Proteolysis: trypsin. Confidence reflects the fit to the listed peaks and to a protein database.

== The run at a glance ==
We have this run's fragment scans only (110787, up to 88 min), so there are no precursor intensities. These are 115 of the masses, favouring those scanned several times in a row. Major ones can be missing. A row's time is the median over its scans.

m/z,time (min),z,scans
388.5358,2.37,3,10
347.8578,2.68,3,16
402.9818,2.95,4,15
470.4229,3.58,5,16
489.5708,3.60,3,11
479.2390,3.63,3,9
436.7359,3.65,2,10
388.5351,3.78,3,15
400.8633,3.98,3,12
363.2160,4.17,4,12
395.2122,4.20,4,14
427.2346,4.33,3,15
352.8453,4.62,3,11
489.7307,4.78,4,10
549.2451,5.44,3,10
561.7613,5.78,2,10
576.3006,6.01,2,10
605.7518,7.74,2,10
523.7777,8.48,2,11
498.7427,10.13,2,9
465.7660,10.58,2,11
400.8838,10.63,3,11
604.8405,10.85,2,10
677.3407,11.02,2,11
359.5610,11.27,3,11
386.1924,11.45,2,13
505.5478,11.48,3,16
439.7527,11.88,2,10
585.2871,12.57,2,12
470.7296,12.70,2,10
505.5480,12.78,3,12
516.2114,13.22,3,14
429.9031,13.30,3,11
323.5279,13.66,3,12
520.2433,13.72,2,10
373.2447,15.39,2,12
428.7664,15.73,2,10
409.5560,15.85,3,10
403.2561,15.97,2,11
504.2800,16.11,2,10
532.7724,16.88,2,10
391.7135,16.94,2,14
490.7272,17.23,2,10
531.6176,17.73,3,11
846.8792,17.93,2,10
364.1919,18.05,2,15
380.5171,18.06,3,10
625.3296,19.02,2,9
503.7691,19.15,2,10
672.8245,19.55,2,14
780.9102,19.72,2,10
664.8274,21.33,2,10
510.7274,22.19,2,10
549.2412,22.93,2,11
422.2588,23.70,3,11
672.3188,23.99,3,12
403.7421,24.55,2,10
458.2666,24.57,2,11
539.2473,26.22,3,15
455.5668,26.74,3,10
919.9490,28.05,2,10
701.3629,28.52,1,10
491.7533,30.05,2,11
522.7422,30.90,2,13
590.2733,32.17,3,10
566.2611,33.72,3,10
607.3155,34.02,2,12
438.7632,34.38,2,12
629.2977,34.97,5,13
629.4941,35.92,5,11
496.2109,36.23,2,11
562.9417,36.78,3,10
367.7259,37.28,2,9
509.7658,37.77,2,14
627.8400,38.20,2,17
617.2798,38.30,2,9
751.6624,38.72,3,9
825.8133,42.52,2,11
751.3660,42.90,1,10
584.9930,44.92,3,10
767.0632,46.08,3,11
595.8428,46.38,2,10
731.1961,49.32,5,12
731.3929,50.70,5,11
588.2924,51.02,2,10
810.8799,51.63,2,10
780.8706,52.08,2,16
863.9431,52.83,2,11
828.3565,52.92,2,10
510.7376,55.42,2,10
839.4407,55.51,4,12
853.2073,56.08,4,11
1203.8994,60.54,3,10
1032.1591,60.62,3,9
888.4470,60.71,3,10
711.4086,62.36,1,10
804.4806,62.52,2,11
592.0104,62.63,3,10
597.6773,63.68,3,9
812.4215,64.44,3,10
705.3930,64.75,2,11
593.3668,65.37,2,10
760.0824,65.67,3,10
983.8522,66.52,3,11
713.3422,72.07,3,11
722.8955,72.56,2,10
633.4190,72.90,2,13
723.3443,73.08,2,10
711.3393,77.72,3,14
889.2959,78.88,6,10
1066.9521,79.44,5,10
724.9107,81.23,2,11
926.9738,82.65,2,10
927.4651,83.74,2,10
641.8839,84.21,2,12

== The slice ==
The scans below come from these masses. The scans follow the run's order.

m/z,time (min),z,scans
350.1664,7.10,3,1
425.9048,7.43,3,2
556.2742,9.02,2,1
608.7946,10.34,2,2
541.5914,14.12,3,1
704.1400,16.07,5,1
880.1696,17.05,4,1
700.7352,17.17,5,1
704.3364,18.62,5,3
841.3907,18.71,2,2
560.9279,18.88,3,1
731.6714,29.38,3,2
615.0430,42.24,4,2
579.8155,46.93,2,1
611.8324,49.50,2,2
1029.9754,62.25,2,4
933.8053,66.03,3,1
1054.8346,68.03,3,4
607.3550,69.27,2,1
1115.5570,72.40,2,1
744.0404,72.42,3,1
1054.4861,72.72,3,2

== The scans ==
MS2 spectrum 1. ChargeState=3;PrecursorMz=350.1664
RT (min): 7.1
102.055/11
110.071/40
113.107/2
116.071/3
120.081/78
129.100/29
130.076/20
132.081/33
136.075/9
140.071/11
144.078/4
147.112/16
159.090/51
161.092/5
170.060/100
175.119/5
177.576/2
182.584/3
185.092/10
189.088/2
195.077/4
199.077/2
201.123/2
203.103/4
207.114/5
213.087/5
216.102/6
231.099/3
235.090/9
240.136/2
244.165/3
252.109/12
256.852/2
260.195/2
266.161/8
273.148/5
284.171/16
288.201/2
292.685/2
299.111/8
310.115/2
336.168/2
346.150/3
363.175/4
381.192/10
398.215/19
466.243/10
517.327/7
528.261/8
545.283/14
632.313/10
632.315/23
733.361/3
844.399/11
Interpretation: WETSFNHK (high)
Explained peaks: 102.06 = immonium E; 110.07 = immonium H; 120.08 = immonium F; 129.10 = y1-H2O; 147.11 = y1; 159.09 = immonium W; 161.09 = int TS-CO; 189.09 = int TS; 203.10 = int ET-CO; 213.09 = int ET-H2O; 231.10 = int ET; 252.11 = int NH; 266.16 = y2-H2O; 273.15 = y4++; 284.17 = y2; 381.19 = y3-NH3; 398.22 = y3; 528.26 = y4-NH3; 545.28 = y4; 632.32 = y5; 733.36 = y6; 844.40 = y7-H2O

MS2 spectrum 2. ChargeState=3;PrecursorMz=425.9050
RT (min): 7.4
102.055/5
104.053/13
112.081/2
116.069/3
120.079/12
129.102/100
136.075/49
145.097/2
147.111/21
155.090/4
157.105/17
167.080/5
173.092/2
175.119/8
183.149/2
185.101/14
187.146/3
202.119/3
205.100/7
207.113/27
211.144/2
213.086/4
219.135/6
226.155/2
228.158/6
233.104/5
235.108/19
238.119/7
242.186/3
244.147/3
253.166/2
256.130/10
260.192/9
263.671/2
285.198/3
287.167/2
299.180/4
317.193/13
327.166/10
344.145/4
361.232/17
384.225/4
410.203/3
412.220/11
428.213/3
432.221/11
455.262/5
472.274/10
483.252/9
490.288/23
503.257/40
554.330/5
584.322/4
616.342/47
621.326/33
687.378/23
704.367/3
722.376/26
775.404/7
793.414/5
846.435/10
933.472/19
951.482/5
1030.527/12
Interpretation: VKPSAATMETLK (high)
Explained peaks: 102.06 = immonium E; 104.05 = immonium M; 129.10 = y1-H2O; 147.11 = y1; 211.14 = b2-NH3; 238.12 = int PSA-H2O; 242.19 = y2-H2O; 256.13 = int PSA; 327.17 = int PSAA; 384.23 = int KPSA; 428.21 = int PSAAT; 472.27 = y4-H2O; 490.29 = y4; 554.33 = b6; 621.33 = y5; 704.37 = y6-H2O; 722.38 = y6; 775.40 = y7-H2O; 793.41 = y7; 846.44 = y8-H2O; 933.47 = y9-H2O; 951.48 = y9; 1030.53 = y10-H2O

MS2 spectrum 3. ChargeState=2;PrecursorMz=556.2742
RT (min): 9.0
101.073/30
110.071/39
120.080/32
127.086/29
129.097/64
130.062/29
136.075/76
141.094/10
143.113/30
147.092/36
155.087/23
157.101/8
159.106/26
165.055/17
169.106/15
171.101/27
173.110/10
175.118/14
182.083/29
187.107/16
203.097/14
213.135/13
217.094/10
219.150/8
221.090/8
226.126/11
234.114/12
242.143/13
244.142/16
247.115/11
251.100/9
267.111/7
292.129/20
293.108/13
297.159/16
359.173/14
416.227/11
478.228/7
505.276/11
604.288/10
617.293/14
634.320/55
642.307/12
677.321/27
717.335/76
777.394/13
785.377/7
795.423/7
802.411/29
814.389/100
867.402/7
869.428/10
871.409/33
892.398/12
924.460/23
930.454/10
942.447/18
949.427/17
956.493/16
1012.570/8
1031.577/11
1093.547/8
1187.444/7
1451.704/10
Interpretation: KYNVEPAQY (fairly high)
Explained peaks: 136.08 = immonium Y; 182.08 = y1; 244.14 = b4-H2O++; 292.13 = y2-H2O; 293.11 = y2-NH3; 478.23 = y4; 505.28 = b4; 617.29 = b5-NH3; 634.32 = b5; 785.38 = b7-NH3; 802.41 = b7; 930.45 = b8

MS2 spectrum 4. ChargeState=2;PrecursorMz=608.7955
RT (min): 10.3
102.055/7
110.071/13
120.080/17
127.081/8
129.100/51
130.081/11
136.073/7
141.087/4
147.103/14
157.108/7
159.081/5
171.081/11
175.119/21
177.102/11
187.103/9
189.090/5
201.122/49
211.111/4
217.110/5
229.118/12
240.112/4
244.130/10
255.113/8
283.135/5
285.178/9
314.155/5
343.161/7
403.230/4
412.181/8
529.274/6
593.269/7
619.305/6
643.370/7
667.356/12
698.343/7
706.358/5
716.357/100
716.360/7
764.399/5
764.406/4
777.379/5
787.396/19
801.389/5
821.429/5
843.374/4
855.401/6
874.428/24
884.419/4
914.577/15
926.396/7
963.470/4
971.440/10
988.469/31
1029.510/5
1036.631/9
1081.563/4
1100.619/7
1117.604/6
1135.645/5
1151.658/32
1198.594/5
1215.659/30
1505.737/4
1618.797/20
Interpretation: DINSAPSEIDR (high)
Explained peaks: 102.06 = immonium E; 157.11 = y1-H2O; 175.12 = y1; 201.12 = a2; 211.11 = b2-H2O; 229.12 = b2; 343.16 = b3; 403.23 = y3; 412.18 = b4-H2O; 619.31 = y5; 698.34 = y6-H2O; 716.36 = y6; 787.40 = y7; 874.43 = y8; 971.44 = y9-NH3; 988.47 = y9

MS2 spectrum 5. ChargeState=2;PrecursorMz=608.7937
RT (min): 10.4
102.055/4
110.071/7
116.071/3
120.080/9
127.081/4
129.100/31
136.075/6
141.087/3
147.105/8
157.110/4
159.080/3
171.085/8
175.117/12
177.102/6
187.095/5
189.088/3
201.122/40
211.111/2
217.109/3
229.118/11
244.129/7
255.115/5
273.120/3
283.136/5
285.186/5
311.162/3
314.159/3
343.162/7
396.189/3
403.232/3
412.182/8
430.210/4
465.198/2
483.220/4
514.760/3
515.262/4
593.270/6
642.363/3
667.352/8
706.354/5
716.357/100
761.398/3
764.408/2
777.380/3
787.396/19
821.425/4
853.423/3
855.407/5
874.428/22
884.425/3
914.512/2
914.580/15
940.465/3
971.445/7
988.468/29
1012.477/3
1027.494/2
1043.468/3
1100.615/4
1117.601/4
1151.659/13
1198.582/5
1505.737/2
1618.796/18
The same precursor as scan 4 and at about the same time. Shared peaks include scan 4's b2, b3, y1, y3, y6, y7, y8 and y9.
Interpretation: DINSAPSEIDR (high)
Explained peaks: 102.06 = immonium E; 157.11 = y1-H2O; 175.12 = y1; 201.12 = a2; 229.12 = b2; 273.12 = y2-NH3; 343.16 = b3; 403.23 = y3; 412.18 = b4-H2O; 483.22 = b5-H2O; 716.36 = y6; 787.40 = y7; 874.43 = y8; 971.45 = y9-NH3; 988.47 = y9

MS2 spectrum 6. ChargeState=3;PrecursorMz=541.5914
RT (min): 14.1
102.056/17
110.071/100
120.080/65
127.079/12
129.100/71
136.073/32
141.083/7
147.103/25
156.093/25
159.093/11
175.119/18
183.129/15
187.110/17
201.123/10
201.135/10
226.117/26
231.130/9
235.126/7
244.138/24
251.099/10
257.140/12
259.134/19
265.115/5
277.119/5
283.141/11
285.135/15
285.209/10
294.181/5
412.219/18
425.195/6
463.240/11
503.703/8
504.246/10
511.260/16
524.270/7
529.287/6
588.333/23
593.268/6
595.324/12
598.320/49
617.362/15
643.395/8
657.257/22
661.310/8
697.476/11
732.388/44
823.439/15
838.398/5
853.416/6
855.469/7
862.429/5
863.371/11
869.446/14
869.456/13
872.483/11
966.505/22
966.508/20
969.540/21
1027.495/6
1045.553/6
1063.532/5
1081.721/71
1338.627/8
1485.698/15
Interpretation: HFEENPHDLESLR (high)
Explained peaks: 102.06 = immonium E; 110.07 = immonium H; 120.08 = immonium F; 175.12 = y1; 257.14 = a2; 285.14 = b2; 503.70 = b8++; 617.36 = y5; 657.26 = b5; 661.31 = y11-NH3++; 732.39 = y6; 869.45 = y7; 966.51 = y8; 1338.63 = y11; 1485.70 = y12

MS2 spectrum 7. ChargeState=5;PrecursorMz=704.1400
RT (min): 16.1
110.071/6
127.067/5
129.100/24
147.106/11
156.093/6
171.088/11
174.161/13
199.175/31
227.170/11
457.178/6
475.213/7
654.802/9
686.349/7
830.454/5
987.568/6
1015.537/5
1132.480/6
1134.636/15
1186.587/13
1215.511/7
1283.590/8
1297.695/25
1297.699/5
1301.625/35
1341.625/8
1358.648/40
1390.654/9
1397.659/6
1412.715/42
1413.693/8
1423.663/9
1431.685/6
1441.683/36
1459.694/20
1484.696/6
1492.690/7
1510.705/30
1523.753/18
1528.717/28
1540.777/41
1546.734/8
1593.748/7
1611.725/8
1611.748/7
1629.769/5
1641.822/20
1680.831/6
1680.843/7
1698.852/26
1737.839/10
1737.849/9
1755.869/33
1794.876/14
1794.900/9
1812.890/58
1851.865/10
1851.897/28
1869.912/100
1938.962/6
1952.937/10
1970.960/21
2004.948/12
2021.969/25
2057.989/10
Interpretation: LITHIHDGQGNDGTSTGGGGTQDYFQRPTSGTLK (high)
Explained peaks: 110.07 = immonium H; 830.45 = b7; 987.57 = y9; 1015.54 = b9; 1134.64 = y10; 1186.59 = b11; 1297.70 = y11; 1301.63 = b12; 1341.63 = b13-NH3; 1358.65 = b13; 1412.72 = y12; 1441.68 = b14-H2O; 1459.69 = b14; 1523.75 = y13-NH3; 1528.72 = b15-H2O; 1540.78 = y13; 1546.73 = b15; 1629.77 = b16-H2O; 1641.82 = y14; 1680.83 = y15-H2O; 1698.85 = y15; 1737.85 = y16-H2O; 1755.87 = y16; 1794.88 = y17-H2O; 1812.89 = y17; 1851.90 = y18-H2O; 1869.91 = y18; 1952.94 = y19-H2O; 1970.96 = y19; 2057.99 = y20

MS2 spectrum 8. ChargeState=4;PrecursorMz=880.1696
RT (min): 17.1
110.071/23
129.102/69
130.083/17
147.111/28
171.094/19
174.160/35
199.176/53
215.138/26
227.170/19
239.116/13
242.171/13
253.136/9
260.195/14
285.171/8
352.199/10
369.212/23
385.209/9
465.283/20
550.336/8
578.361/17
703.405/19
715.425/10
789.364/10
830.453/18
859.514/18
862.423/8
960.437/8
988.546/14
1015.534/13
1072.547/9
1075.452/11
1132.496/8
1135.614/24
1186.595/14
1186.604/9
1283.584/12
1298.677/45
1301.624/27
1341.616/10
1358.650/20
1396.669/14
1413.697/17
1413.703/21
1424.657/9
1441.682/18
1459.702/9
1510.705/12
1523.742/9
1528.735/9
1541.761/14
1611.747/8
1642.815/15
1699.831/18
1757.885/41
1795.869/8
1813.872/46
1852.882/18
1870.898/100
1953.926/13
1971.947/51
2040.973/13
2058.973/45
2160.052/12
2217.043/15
Against scan 7, this peptide measures about 0.99 Da heavier. Recurring here: that scan's b7, b9, b11, b12, b13 and b14. Moved by the same mass: scan 7's y9 to 988.55, y10 to 1135.61, y11 to 1298.68, y12 to 1413.70, y13 to 1541.76.
Interpretation: LITHIHDGQGNDGTSTGGGGTQDYFQ(+0.98)RPTSGTLK (fairly high)
Explained peaks: 110.07 = immonium H; 129.10 = y1-H2O; 147.11 = y1; 215.14 = int IT; 239.12 = int TH; 260.20 = y2; 352.20 = y7++; 465.28 = b4; 578.36 = b5; 703.41 = y7; 715.43 = b6; 830.45 = b7; 988.55 = y9; 1015.53 = b9; 1072.55 = b10; 1135.61 = y10; 1186.60 = b11; 1298.68 = y11; 1301.62 = b12; 1341.62 = b13-NH3; 1358.65 = b13; 1396.67 = y12-NH3; 1413.70 = y12; 1441.68 = b14-H2O; 1459.70 = b14; 1523.74 = y13-H2O; 1541.76 = y13; 1642.82 = y14; 1699.83 = y15; 1795.87 = y17-H2O; 1813.87 = y17; 1852.88 = y18-H2O; 1870.90 = y18; 1953.93 = y19-H2O; 1971.95 = y19; 2040.97 = y20-H2O; 2058.97 = y20; 2217.04 = y22

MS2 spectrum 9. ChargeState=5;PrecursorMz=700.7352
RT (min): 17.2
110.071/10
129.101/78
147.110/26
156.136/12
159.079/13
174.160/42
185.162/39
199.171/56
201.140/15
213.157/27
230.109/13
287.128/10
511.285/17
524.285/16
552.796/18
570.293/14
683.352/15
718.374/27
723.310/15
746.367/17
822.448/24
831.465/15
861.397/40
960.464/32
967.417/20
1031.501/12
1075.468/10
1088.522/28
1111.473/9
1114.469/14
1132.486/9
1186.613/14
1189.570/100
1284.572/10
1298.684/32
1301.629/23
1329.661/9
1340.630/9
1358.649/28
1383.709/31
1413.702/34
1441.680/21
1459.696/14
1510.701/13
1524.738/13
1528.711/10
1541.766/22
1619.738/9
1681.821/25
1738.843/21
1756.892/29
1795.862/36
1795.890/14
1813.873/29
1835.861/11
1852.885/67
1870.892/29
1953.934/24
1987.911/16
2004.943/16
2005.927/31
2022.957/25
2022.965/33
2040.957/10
Interpretation: LITHIHDGQGNDGTSTGGGGTQ(-17.03)DYFQRPTSGTLK (very low) / LITHIHDGQGNDGTSTGGGGTQDYFQ(-17.03)RPTSGTLK (very low)
Explained peaks, assuming the first: 110.07 = immonium H; 129.10 = y1-H2O; 1301.63 = b12; 1340.63 = b13-H2O; 1358.65 = b13; 1441.68 = b14-H2O; 1459.70 = b14; 1528.71 = b15-H2O; 1681.82 = y15; 1738.84 = y16; 1795.86 = y17; 1835.86 = y18-NH3; 1852.89 = y18; 1953.93 = y19; 2022.96 = y20-H2O; 2040.96 = y20

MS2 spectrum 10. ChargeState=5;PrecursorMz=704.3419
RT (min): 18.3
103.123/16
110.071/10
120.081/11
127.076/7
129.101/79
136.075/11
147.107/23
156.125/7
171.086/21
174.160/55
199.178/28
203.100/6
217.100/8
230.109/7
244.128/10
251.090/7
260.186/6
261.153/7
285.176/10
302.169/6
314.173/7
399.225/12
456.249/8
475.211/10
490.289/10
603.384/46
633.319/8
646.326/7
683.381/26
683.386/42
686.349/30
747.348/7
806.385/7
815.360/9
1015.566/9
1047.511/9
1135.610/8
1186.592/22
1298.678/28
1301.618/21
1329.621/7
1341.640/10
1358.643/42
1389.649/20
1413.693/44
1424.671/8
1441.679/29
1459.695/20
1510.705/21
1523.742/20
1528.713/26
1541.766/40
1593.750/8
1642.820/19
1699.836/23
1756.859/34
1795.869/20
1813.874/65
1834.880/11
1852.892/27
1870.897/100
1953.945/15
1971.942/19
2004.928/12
Same neutral mass as scan 8, at another charge. The peaks in common include that scan's y11, y12, y13, y14, y15, y17, y18 and y19.
Interpretation: LITHIHDGQGNDGTSTGGGGTQDYFQ(+0.98)RPTSGTLK (medium)
Explained peaks: 110.07 = immonium H; 120.08 = immonium F; 129.10 = y1-H2O; 136.08 = immonium Y; 199.18 = a2; 1135.61 = y10; 1186.59 = b11; 1298.68 = y11; 1301.62 = b12; 1341.64 = b13-NH3; 1358.64 = b13; 1413.69 = y12; 1441.68 = b14-H2O; 1459.70 = b14; 1523.74 = y13-H2O; 1528.71 = b15-H2O; 1541.77 = y13; 1642.82 = y14; 1699.84 = y15; 1756.86 = y16; 1795.87 = y17-H2O; 1813.87 = y17; 1852.89 = y18-H2O; 1870.90 = y18; 1953.95 = y19-H2O; 1971.94 = y19

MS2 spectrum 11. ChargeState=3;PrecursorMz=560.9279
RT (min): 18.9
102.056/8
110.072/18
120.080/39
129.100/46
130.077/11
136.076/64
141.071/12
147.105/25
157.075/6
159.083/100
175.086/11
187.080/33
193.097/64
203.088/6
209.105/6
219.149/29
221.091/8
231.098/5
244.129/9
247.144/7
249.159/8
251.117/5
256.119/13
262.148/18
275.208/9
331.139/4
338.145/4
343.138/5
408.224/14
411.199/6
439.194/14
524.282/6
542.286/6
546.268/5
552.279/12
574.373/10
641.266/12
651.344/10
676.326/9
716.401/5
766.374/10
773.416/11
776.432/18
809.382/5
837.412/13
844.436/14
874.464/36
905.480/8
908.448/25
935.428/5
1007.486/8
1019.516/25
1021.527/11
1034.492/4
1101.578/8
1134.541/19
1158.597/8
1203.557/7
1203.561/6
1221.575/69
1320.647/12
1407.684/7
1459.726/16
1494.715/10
Interpretation: DASSVSDNESDWLKK (high)
Explained peaks: 102.06 = immonium E; 275.21 = y2; 574.37 = y4; 776.43 = y6; 905.48 = y7; 1019.52 = y8; 1134.54 = y9; 1203.56 = y10-H2O; 1221.58 = y10; 1320.65 = y11; 1407.68 = y12; 1494.72 = y13

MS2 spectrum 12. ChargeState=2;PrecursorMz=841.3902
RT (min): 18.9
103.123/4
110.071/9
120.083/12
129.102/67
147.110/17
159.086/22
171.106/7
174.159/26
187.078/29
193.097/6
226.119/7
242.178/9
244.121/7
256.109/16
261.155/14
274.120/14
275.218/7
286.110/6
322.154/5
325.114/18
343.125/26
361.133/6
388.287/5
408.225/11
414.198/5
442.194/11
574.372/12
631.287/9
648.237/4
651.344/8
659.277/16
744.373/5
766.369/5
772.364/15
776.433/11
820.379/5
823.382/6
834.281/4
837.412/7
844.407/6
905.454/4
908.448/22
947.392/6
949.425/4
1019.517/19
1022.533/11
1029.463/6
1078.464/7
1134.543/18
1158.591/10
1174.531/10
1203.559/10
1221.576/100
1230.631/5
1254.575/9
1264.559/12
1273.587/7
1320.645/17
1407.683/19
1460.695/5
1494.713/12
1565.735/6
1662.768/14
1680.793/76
Interpretation: DASSVSDNESDWLKK picked at isotope +1 (high)
Explained peaks: 129.10 = y1-H2O; 147.11 = y1; 343.13 = b4-H2O; 361.13 = b4; 388.29 = y3; 442.19 = b5-H2O; 574.37 = y4; 776.43 = y6; 1019.52 = y8; 1134.54 = y9; 1203.56 = y10-H2O; 1221.58 = y10; 1320.65 = y11; 1407.68 = y12; 1494.71 = y13; 1565.74 = y14

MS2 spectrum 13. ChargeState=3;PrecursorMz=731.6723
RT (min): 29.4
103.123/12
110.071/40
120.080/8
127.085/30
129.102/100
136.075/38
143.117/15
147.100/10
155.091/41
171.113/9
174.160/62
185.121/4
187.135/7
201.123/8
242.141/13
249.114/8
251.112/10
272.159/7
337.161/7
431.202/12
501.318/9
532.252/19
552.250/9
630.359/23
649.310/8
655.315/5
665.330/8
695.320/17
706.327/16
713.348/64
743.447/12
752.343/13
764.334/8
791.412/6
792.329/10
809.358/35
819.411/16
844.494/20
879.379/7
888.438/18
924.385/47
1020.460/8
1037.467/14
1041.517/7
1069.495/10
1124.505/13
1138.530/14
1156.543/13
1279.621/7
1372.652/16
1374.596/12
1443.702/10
Interpretation: no peptide assigned

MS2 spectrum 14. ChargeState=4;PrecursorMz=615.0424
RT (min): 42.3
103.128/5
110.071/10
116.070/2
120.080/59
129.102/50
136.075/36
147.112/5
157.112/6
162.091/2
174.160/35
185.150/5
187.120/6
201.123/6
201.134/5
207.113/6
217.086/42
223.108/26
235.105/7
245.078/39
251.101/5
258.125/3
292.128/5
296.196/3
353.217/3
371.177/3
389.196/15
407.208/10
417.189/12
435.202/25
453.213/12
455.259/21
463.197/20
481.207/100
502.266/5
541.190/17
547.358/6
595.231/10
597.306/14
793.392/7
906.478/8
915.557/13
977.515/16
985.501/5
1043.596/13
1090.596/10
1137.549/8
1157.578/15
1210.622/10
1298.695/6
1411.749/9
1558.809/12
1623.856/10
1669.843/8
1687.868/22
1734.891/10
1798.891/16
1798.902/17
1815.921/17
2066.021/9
Interpretation: DEFSYQEM(+15.99)IAHLALNSHPNPK (high)
Explained peaks: 110.07 = immonium H; 120.08 = immonium F; 129.10 = y1-H2O; 136.08 = immonium Y; 147.11 = y1; 207.11 = int FS-CO; 217.09 = a2; 223.11 = int SY-CO; 235.11 = int FS; 245.08 = b2; 251.10 = int SY; 292.13 = int YQ; 455.26 = y4; 793.39 = y7; 906.48 = y8; 977.52 = y9; 1090.60 = y10; 1210.62 = y11-NH3; 1298.70 = y12; 1558.81 = y14; 1623.86 = y15-CH4SO; 1669.84 = y15-H2O; 1687.87 = y15; 1798.89 = y16-NH3; 1815.92 = y16; 2066.02 = y18

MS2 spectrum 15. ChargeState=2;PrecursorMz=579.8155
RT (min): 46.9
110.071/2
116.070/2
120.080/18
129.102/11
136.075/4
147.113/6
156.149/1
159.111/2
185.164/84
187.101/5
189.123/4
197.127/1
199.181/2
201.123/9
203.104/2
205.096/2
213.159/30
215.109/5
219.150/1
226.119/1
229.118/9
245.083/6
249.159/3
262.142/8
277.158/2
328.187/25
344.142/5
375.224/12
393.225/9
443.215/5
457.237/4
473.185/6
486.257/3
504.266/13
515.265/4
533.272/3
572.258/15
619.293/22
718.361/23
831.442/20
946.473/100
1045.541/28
Interpretation: IVDLVDELDK (high)
Explained peaks: 129.10 = y1-H2O; 147.11 = y1; 185.16 = a2; 201.12 = int DL-CO; 213.16 = b2; 229.12 = int DL; 262.14 = y2; 328.19 = b3; 344.14 = int VDE; 375.22 = y3; 443.22 = int DLVD; 473.19 = int DELD; 486.26 = y4-H2O; 504.27 = y4; 619.29 = y5; 718.36 = y6; 831.44 = y7; 946.47 = y8; 1045.54 = y9

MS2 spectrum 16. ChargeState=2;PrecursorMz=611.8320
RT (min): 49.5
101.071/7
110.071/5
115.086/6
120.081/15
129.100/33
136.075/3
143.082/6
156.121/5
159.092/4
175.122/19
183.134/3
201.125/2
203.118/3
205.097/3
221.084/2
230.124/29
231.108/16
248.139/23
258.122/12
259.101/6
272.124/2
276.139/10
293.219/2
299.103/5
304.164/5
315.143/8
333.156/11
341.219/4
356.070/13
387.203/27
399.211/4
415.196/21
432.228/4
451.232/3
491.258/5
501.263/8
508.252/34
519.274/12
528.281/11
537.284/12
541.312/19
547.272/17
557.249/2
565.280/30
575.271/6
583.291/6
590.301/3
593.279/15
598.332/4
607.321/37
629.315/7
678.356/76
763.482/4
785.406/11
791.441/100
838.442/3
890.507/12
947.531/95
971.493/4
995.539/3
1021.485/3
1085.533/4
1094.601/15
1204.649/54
Interpretation: QFGVLAVGFER (high)
Explained peaks: 101.07 = a1; 120.08 = immonium F; 175.12 = y1; 205.10 = int FG; 248.14 = a2; 258.12 = b2-H2O; 276.14 = b2; 304.16 = y2; 315.14 = b3-H2O; 333.16 = b3; 341.22 = int GVLA; 415.20 = b4-NH3; 432.23 = b4; 451.23 = y3; 508.25 = y4; 528.28 = b5-NH3; 590.30 = y5-NH3; 598.33 = b6-H2O; 607.32 = y5; 678.36 = y6; 791.44 = y7; 890.51 = y8; 947.53 = y9; 1094.60 = y10

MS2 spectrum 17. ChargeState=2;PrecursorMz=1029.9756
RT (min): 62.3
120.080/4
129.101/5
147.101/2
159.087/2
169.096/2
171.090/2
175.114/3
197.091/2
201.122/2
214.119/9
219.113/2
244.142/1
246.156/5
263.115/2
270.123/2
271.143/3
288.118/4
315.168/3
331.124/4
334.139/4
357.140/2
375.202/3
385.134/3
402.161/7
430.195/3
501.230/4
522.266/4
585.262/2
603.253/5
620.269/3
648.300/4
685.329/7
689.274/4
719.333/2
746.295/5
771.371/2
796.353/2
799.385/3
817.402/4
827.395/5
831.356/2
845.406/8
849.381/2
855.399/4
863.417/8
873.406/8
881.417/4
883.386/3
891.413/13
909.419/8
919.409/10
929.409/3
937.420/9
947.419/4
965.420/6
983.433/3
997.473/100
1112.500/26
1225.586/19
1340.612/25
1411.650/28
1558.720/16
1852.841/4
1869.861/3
Interpretation: VNTDAFADLDPSQYFEAR (high)
Explained peaks: 120.08 = immonium F; 197.09 = b2-NH3; 214.12 = b2; 219.11 = int AF; 246.16 = y2; 288.12 = int TDA; 315.17 = b3; 331.12 = int NTD; 334.14 = int DAF; 375.20 = y3; 402.16 = int NTDA; 430.20 = b4; 501.23 = b5; 522.27 = y4; 648.30 = b6; 685.33 = y5; 719.33 = b7; 883.39 = y7-NH3; 997.47 = y8; 1112.50 = y9; 1225.59 = y10; 1340.61 = y11; 1411.65 = y12; 1558.72 = y13

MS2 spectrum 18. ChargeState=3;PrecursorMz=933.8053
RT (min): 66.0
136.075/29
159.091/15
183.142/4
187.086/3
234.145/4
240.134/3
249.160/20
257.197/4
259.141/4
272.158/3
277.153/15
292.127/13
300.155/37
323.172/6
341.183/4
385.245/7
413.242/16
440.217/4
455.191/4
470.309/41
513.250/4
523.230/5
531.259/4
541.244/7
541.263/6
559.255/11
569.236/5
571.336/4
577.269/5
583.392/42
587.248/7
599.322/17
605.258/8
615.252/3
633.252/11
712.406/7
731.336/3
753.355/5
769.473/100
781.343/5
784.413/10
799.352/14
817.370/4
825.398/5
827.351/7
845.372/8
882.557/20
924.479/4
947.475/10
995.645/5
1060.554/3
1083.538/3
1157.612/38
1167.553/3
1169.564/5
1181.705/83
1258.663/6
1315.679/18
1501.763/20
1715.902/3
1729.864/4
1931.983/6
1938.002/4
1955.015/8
Interpretation: LYYQYNPAATIWGTPLYWGHAVSK (high)
Explained peaks: 136.08 = immonium Y; 159.09 = immonium W; 234.15 = y2; 240.13 = int PAA; 249.16 = a2; 259.14 = b2-H2O; 277.15 = b2; 341.18 = int PAAT; 440.22 = b3; 455.19 = int YYQ; 569.24 = int YQYN; 731.34 = b5; 784.41 = y7; 845.37 = b6; 947.48 = y8; 1060.55 = y9; 1157.61 = y10; 1167.55 = b10-H2O; 1258.66 = y11; 1315.68 = y12; 1501.76 = y13; 1715.90 = y15; 1938.00 = y18-NH3; 1955.02 = y18

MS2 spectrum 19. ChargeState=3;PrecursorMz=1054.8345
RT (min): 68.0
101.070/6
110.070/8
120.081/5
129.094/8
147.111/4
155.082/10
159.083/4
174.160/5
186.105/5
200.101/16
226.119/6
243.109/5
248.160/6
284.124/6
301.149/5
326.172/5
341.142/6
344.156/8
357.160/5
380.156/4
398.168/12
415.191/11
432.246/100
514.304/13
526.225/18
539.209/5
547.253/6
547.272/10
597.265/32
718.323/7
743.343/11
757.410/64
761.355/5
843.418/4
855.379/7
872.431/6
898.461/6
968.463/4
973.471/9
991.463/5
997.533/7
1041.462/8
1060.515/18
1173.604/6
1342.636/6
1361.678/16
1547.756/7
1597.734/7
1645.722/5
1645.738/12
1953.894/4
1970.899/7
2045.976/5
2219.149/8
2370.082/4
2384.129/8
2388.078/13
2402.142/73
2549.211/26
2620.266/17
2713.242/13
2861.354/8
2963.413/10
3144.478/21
Interpretation: QATGGQAFPQMVFDHWSTLSTDPLDPSTK (high)
Explained peaks: 101.07 = a1; 110.07 = immonium H; 120.08 = immonium F; 147.11 = y1; 200.10 = b2; 226.12 = int PQ; 243.11 = int GGQ; 248.16 = y2; 284.12 = b3-NH3; 301.15 = b3; 326.17 = int DPL; 341.14 = b4-NH3; 344.16 = int TGGQ; 357.16 = int PQM; 398.17 = b5-NH3; 415.19 = b5; 432.25 = y4; 526.23 = b6-NH3; 547.27 = y5; 597.27 = b7-NH3; 718.32 = int PQMVFD; 743.34 = b8-H2O; 757.41 = y7; 761.36 = b8; 872.43 = y8; 968.46 = b10-H2O; 973.47 = y9; 1060.52 = y10; 1173.60 = y11; 1361.68 = y13; 1547.76 = y14; 1597.73 = b15-H2O; 2045.98 = y18; 2384.13 = y21-H2O; 2388.08 = b22-H2O; 2402.14 = y21; 2549.21 = y22; 2620.27 = y23; 2713.24 = b25-H2O; 2963.41 = y27

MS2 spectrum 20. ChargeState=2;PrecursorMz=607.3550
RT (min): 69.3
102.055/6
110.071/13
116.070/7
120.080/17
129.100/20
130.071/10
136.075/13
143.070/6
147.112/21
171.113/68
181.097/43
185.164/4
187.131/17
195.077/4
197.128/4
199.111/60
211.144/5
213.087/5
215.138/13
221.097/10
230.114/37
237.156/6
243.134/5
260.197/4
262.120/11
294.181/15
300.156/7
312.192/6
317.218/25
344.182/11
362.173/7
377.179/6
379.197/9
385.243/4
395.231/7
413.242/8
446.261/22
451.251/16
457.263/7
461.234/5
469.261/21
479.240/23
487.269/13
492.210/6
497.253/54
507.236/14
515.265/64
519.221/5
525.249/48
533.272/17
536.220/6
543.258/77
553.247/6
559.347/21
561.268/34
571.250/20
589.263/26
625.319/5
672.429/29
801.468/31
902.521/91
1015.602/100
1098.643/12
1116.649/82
Interpretation: PTLTEILEGLK (low) / PTLTELLEGLK (low)
Explained peaks, assuming the first: 102.06 = immonium E; 147.11 = y1; 171.11 = a2; 181.10 = b2-H2O; 197.13 = int TL-H2O; 199.11 = b2; 215.14 = int TL; 243.13 = int EI; 260.20 = y2; 294.18 = b3-H2O; 300.16 = int LEG; 312.19 = b3; 317.22 = y3; 344.18 = int LTE; 385.24 = a4; 395.23 = b4-H2O; 413.24 = b4; 446.26 = y4; 457.26 = int LTEI; 559.35 = y5; 672.43 = y6; 801.47 = y7; 902.52 = y8; 1015.60 = y9; 1098.64 = y10-H2O; 1116.65 = y10

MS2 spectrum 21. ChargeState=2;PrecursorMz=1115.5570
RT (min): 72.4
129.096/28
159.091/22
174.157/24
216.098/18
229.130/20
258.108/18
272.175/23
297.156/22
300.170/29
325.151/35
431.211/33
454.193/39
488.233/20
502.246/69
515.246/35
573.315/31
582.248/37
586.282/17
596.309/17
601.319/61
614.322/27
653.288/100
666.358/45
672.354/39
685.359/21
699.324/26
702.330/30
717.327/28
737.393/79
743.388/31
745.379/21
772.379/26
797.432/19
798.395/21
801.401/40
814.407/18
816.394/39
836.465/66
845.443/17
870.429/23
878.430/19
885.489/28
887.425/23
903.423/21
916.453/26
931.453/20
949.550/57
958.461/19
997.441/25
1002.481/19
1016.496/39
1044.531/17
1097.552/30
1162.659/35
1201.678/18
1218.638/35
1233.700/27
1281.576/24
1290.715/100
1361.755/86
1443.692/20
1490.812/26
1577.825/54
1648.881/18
Interpretation: (-17.03)-QNVEQASEAGANVIVAGTSVFR (high)
Explained peaks: 258.11 = int EQ; 297.16 = a3; 325.15 = b3; 454.19 = b4; 573.32 = y11-NH3++; 582.25 = b5; 653.29 = b6; 666.36 = y6; 737.39 = y7; 836.47 = y8; 949.55 = y9; 997.44 = b10; 1162.66 = y11; 1233.70 = y12; 1281.58 = b13; 1290.72 = y13; 1361.76 = y14; 1490.81 = y15; 1577.83 = y16; 1648.88 = y17

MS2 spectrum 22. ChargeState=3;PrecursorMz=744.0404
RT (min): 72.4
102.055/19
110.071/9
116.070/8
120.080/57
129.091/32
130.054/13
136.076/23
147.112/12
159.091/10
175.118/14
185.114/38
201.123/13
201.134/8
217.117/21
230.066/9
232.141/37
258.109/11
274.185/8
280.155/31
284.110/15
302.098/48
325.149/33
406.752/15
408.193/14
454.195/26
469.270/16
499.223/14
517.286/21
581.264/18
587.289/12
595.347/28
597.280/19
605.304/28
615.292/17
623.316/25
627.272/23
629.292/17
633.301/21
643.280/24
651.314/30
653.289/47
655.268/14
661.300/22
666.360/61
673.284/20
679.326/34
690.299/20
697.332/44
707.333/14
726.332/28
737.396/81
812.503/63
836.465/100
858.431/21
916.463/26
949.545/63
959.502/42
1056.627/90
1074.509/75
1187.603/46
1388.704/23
Same neutral mass as scan 21, at another charge and at about the same time. The peaks in common include scan 21's b3, b4, b6, y6, y7, y8 and y9.
Interpretation: (-17.03)-QNVEQASEAGANVIVAGTSVFR (fairly high)
Explained peaks: 102.06 = immonium E; 120.08 = immonium F; 175.12 = y1; 258.11 = int EAG; 325.15 = b3; 454.20 = b4; 653.29 = b6; 666.36 = y6; 737.40 = y7; 836.47 = y8; 949.55 = y9

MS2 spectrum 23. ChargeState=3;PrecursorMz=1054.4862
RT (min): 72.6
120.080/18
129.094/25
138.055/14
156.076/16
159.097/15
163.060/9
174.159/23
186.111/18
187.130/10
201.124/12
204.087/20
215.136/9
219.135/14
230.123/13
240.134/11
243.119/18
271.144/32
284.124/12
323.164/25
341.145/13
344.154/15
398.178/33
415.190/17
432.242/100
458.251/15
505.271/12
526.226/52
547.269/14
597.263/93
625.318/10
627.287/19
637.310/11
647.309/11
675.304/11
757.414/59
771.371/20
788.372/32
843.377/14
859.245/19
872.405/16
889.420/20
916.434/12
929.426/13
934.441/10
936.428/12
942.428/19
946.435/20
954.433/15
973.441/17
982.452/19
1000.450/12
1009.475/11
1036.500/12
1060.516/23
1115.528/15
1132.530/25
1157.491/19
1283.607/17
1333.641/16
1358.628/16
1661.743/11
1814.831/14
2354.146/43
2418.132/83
Interpretation: QATGGQ(-17.03)AFPQM(+15.99)VFDHWSTLSTDPLDPSTK (very low)
Explained peaks: 120.08 = immonium F; 159.10 = y3-H2O++; 284.12 = b3-NH3; 341.15 = b4-NH3; 415.19 = b5; 432.24 = y4; 526.23 = b6; 547.27 = y5; 597.26 = b7; 757.41 = y7; 1060.52 = y10; 2418.13 = y21

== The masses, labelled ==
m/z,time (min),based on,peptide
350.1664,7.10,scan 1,WETSFNHK
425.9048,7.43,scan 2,VKPSAATMETLK
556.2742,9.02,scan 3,KYNVEPAQY
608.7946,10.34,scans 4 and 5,DINSAPSEIDR
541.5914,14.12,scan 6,HFEENPHDLESLR
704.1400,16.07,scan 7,LITHIHDGQGNDGTSTGGGGTQDYFQRPTSGTLK
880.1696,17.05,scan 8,LITHIHDGQGNDGTSTGGGGTQDYFQ(+0.98)RPTSGTLK
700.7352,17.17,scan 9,LITHIHDGQGNDGTSTGGGGTQ(-17.03)DYFQRPTSGTLK (only a guess)
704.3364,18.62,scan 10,LITHIHDGQGNDGTSTGGGGTQDYFQ(+0.98)RPTSGTLK (uncertain)
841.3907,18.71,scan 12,DASSVSDNESDWLKK picked at isotope +1
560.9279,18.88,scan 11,DASSVSDNESDWLKK
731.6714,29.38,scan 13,unassigned
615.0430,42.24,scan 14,DEFSYQEM(+15.99)IAHLALNSHPNPK
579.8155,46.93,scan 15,IVDLVDELDK
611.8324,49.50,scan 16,QFGVLAVGFER
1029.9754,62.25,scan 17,VNTDAFADLDPSQYFEAR
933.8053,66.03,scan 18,LYYQYNPAATIWGTPLYWGHAVSK
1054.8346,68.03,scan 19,QATGGQAFPQMVFDHWSTLSTDPLDPSTK
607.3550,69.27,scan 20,PTLTEILEGLK (I or L uncertain)
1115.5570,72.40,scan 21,(-17.03)-QNVEQASEAGANVIVAGTSVFR
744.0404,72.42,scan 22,(-17.03)-QNVEQASEAGANVIVAGTSVFR
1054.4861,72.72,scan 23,QATGGQ(-17.03)AFPQM(+15.99)VFDHWSTLSTDPLDPSTK (only a guess)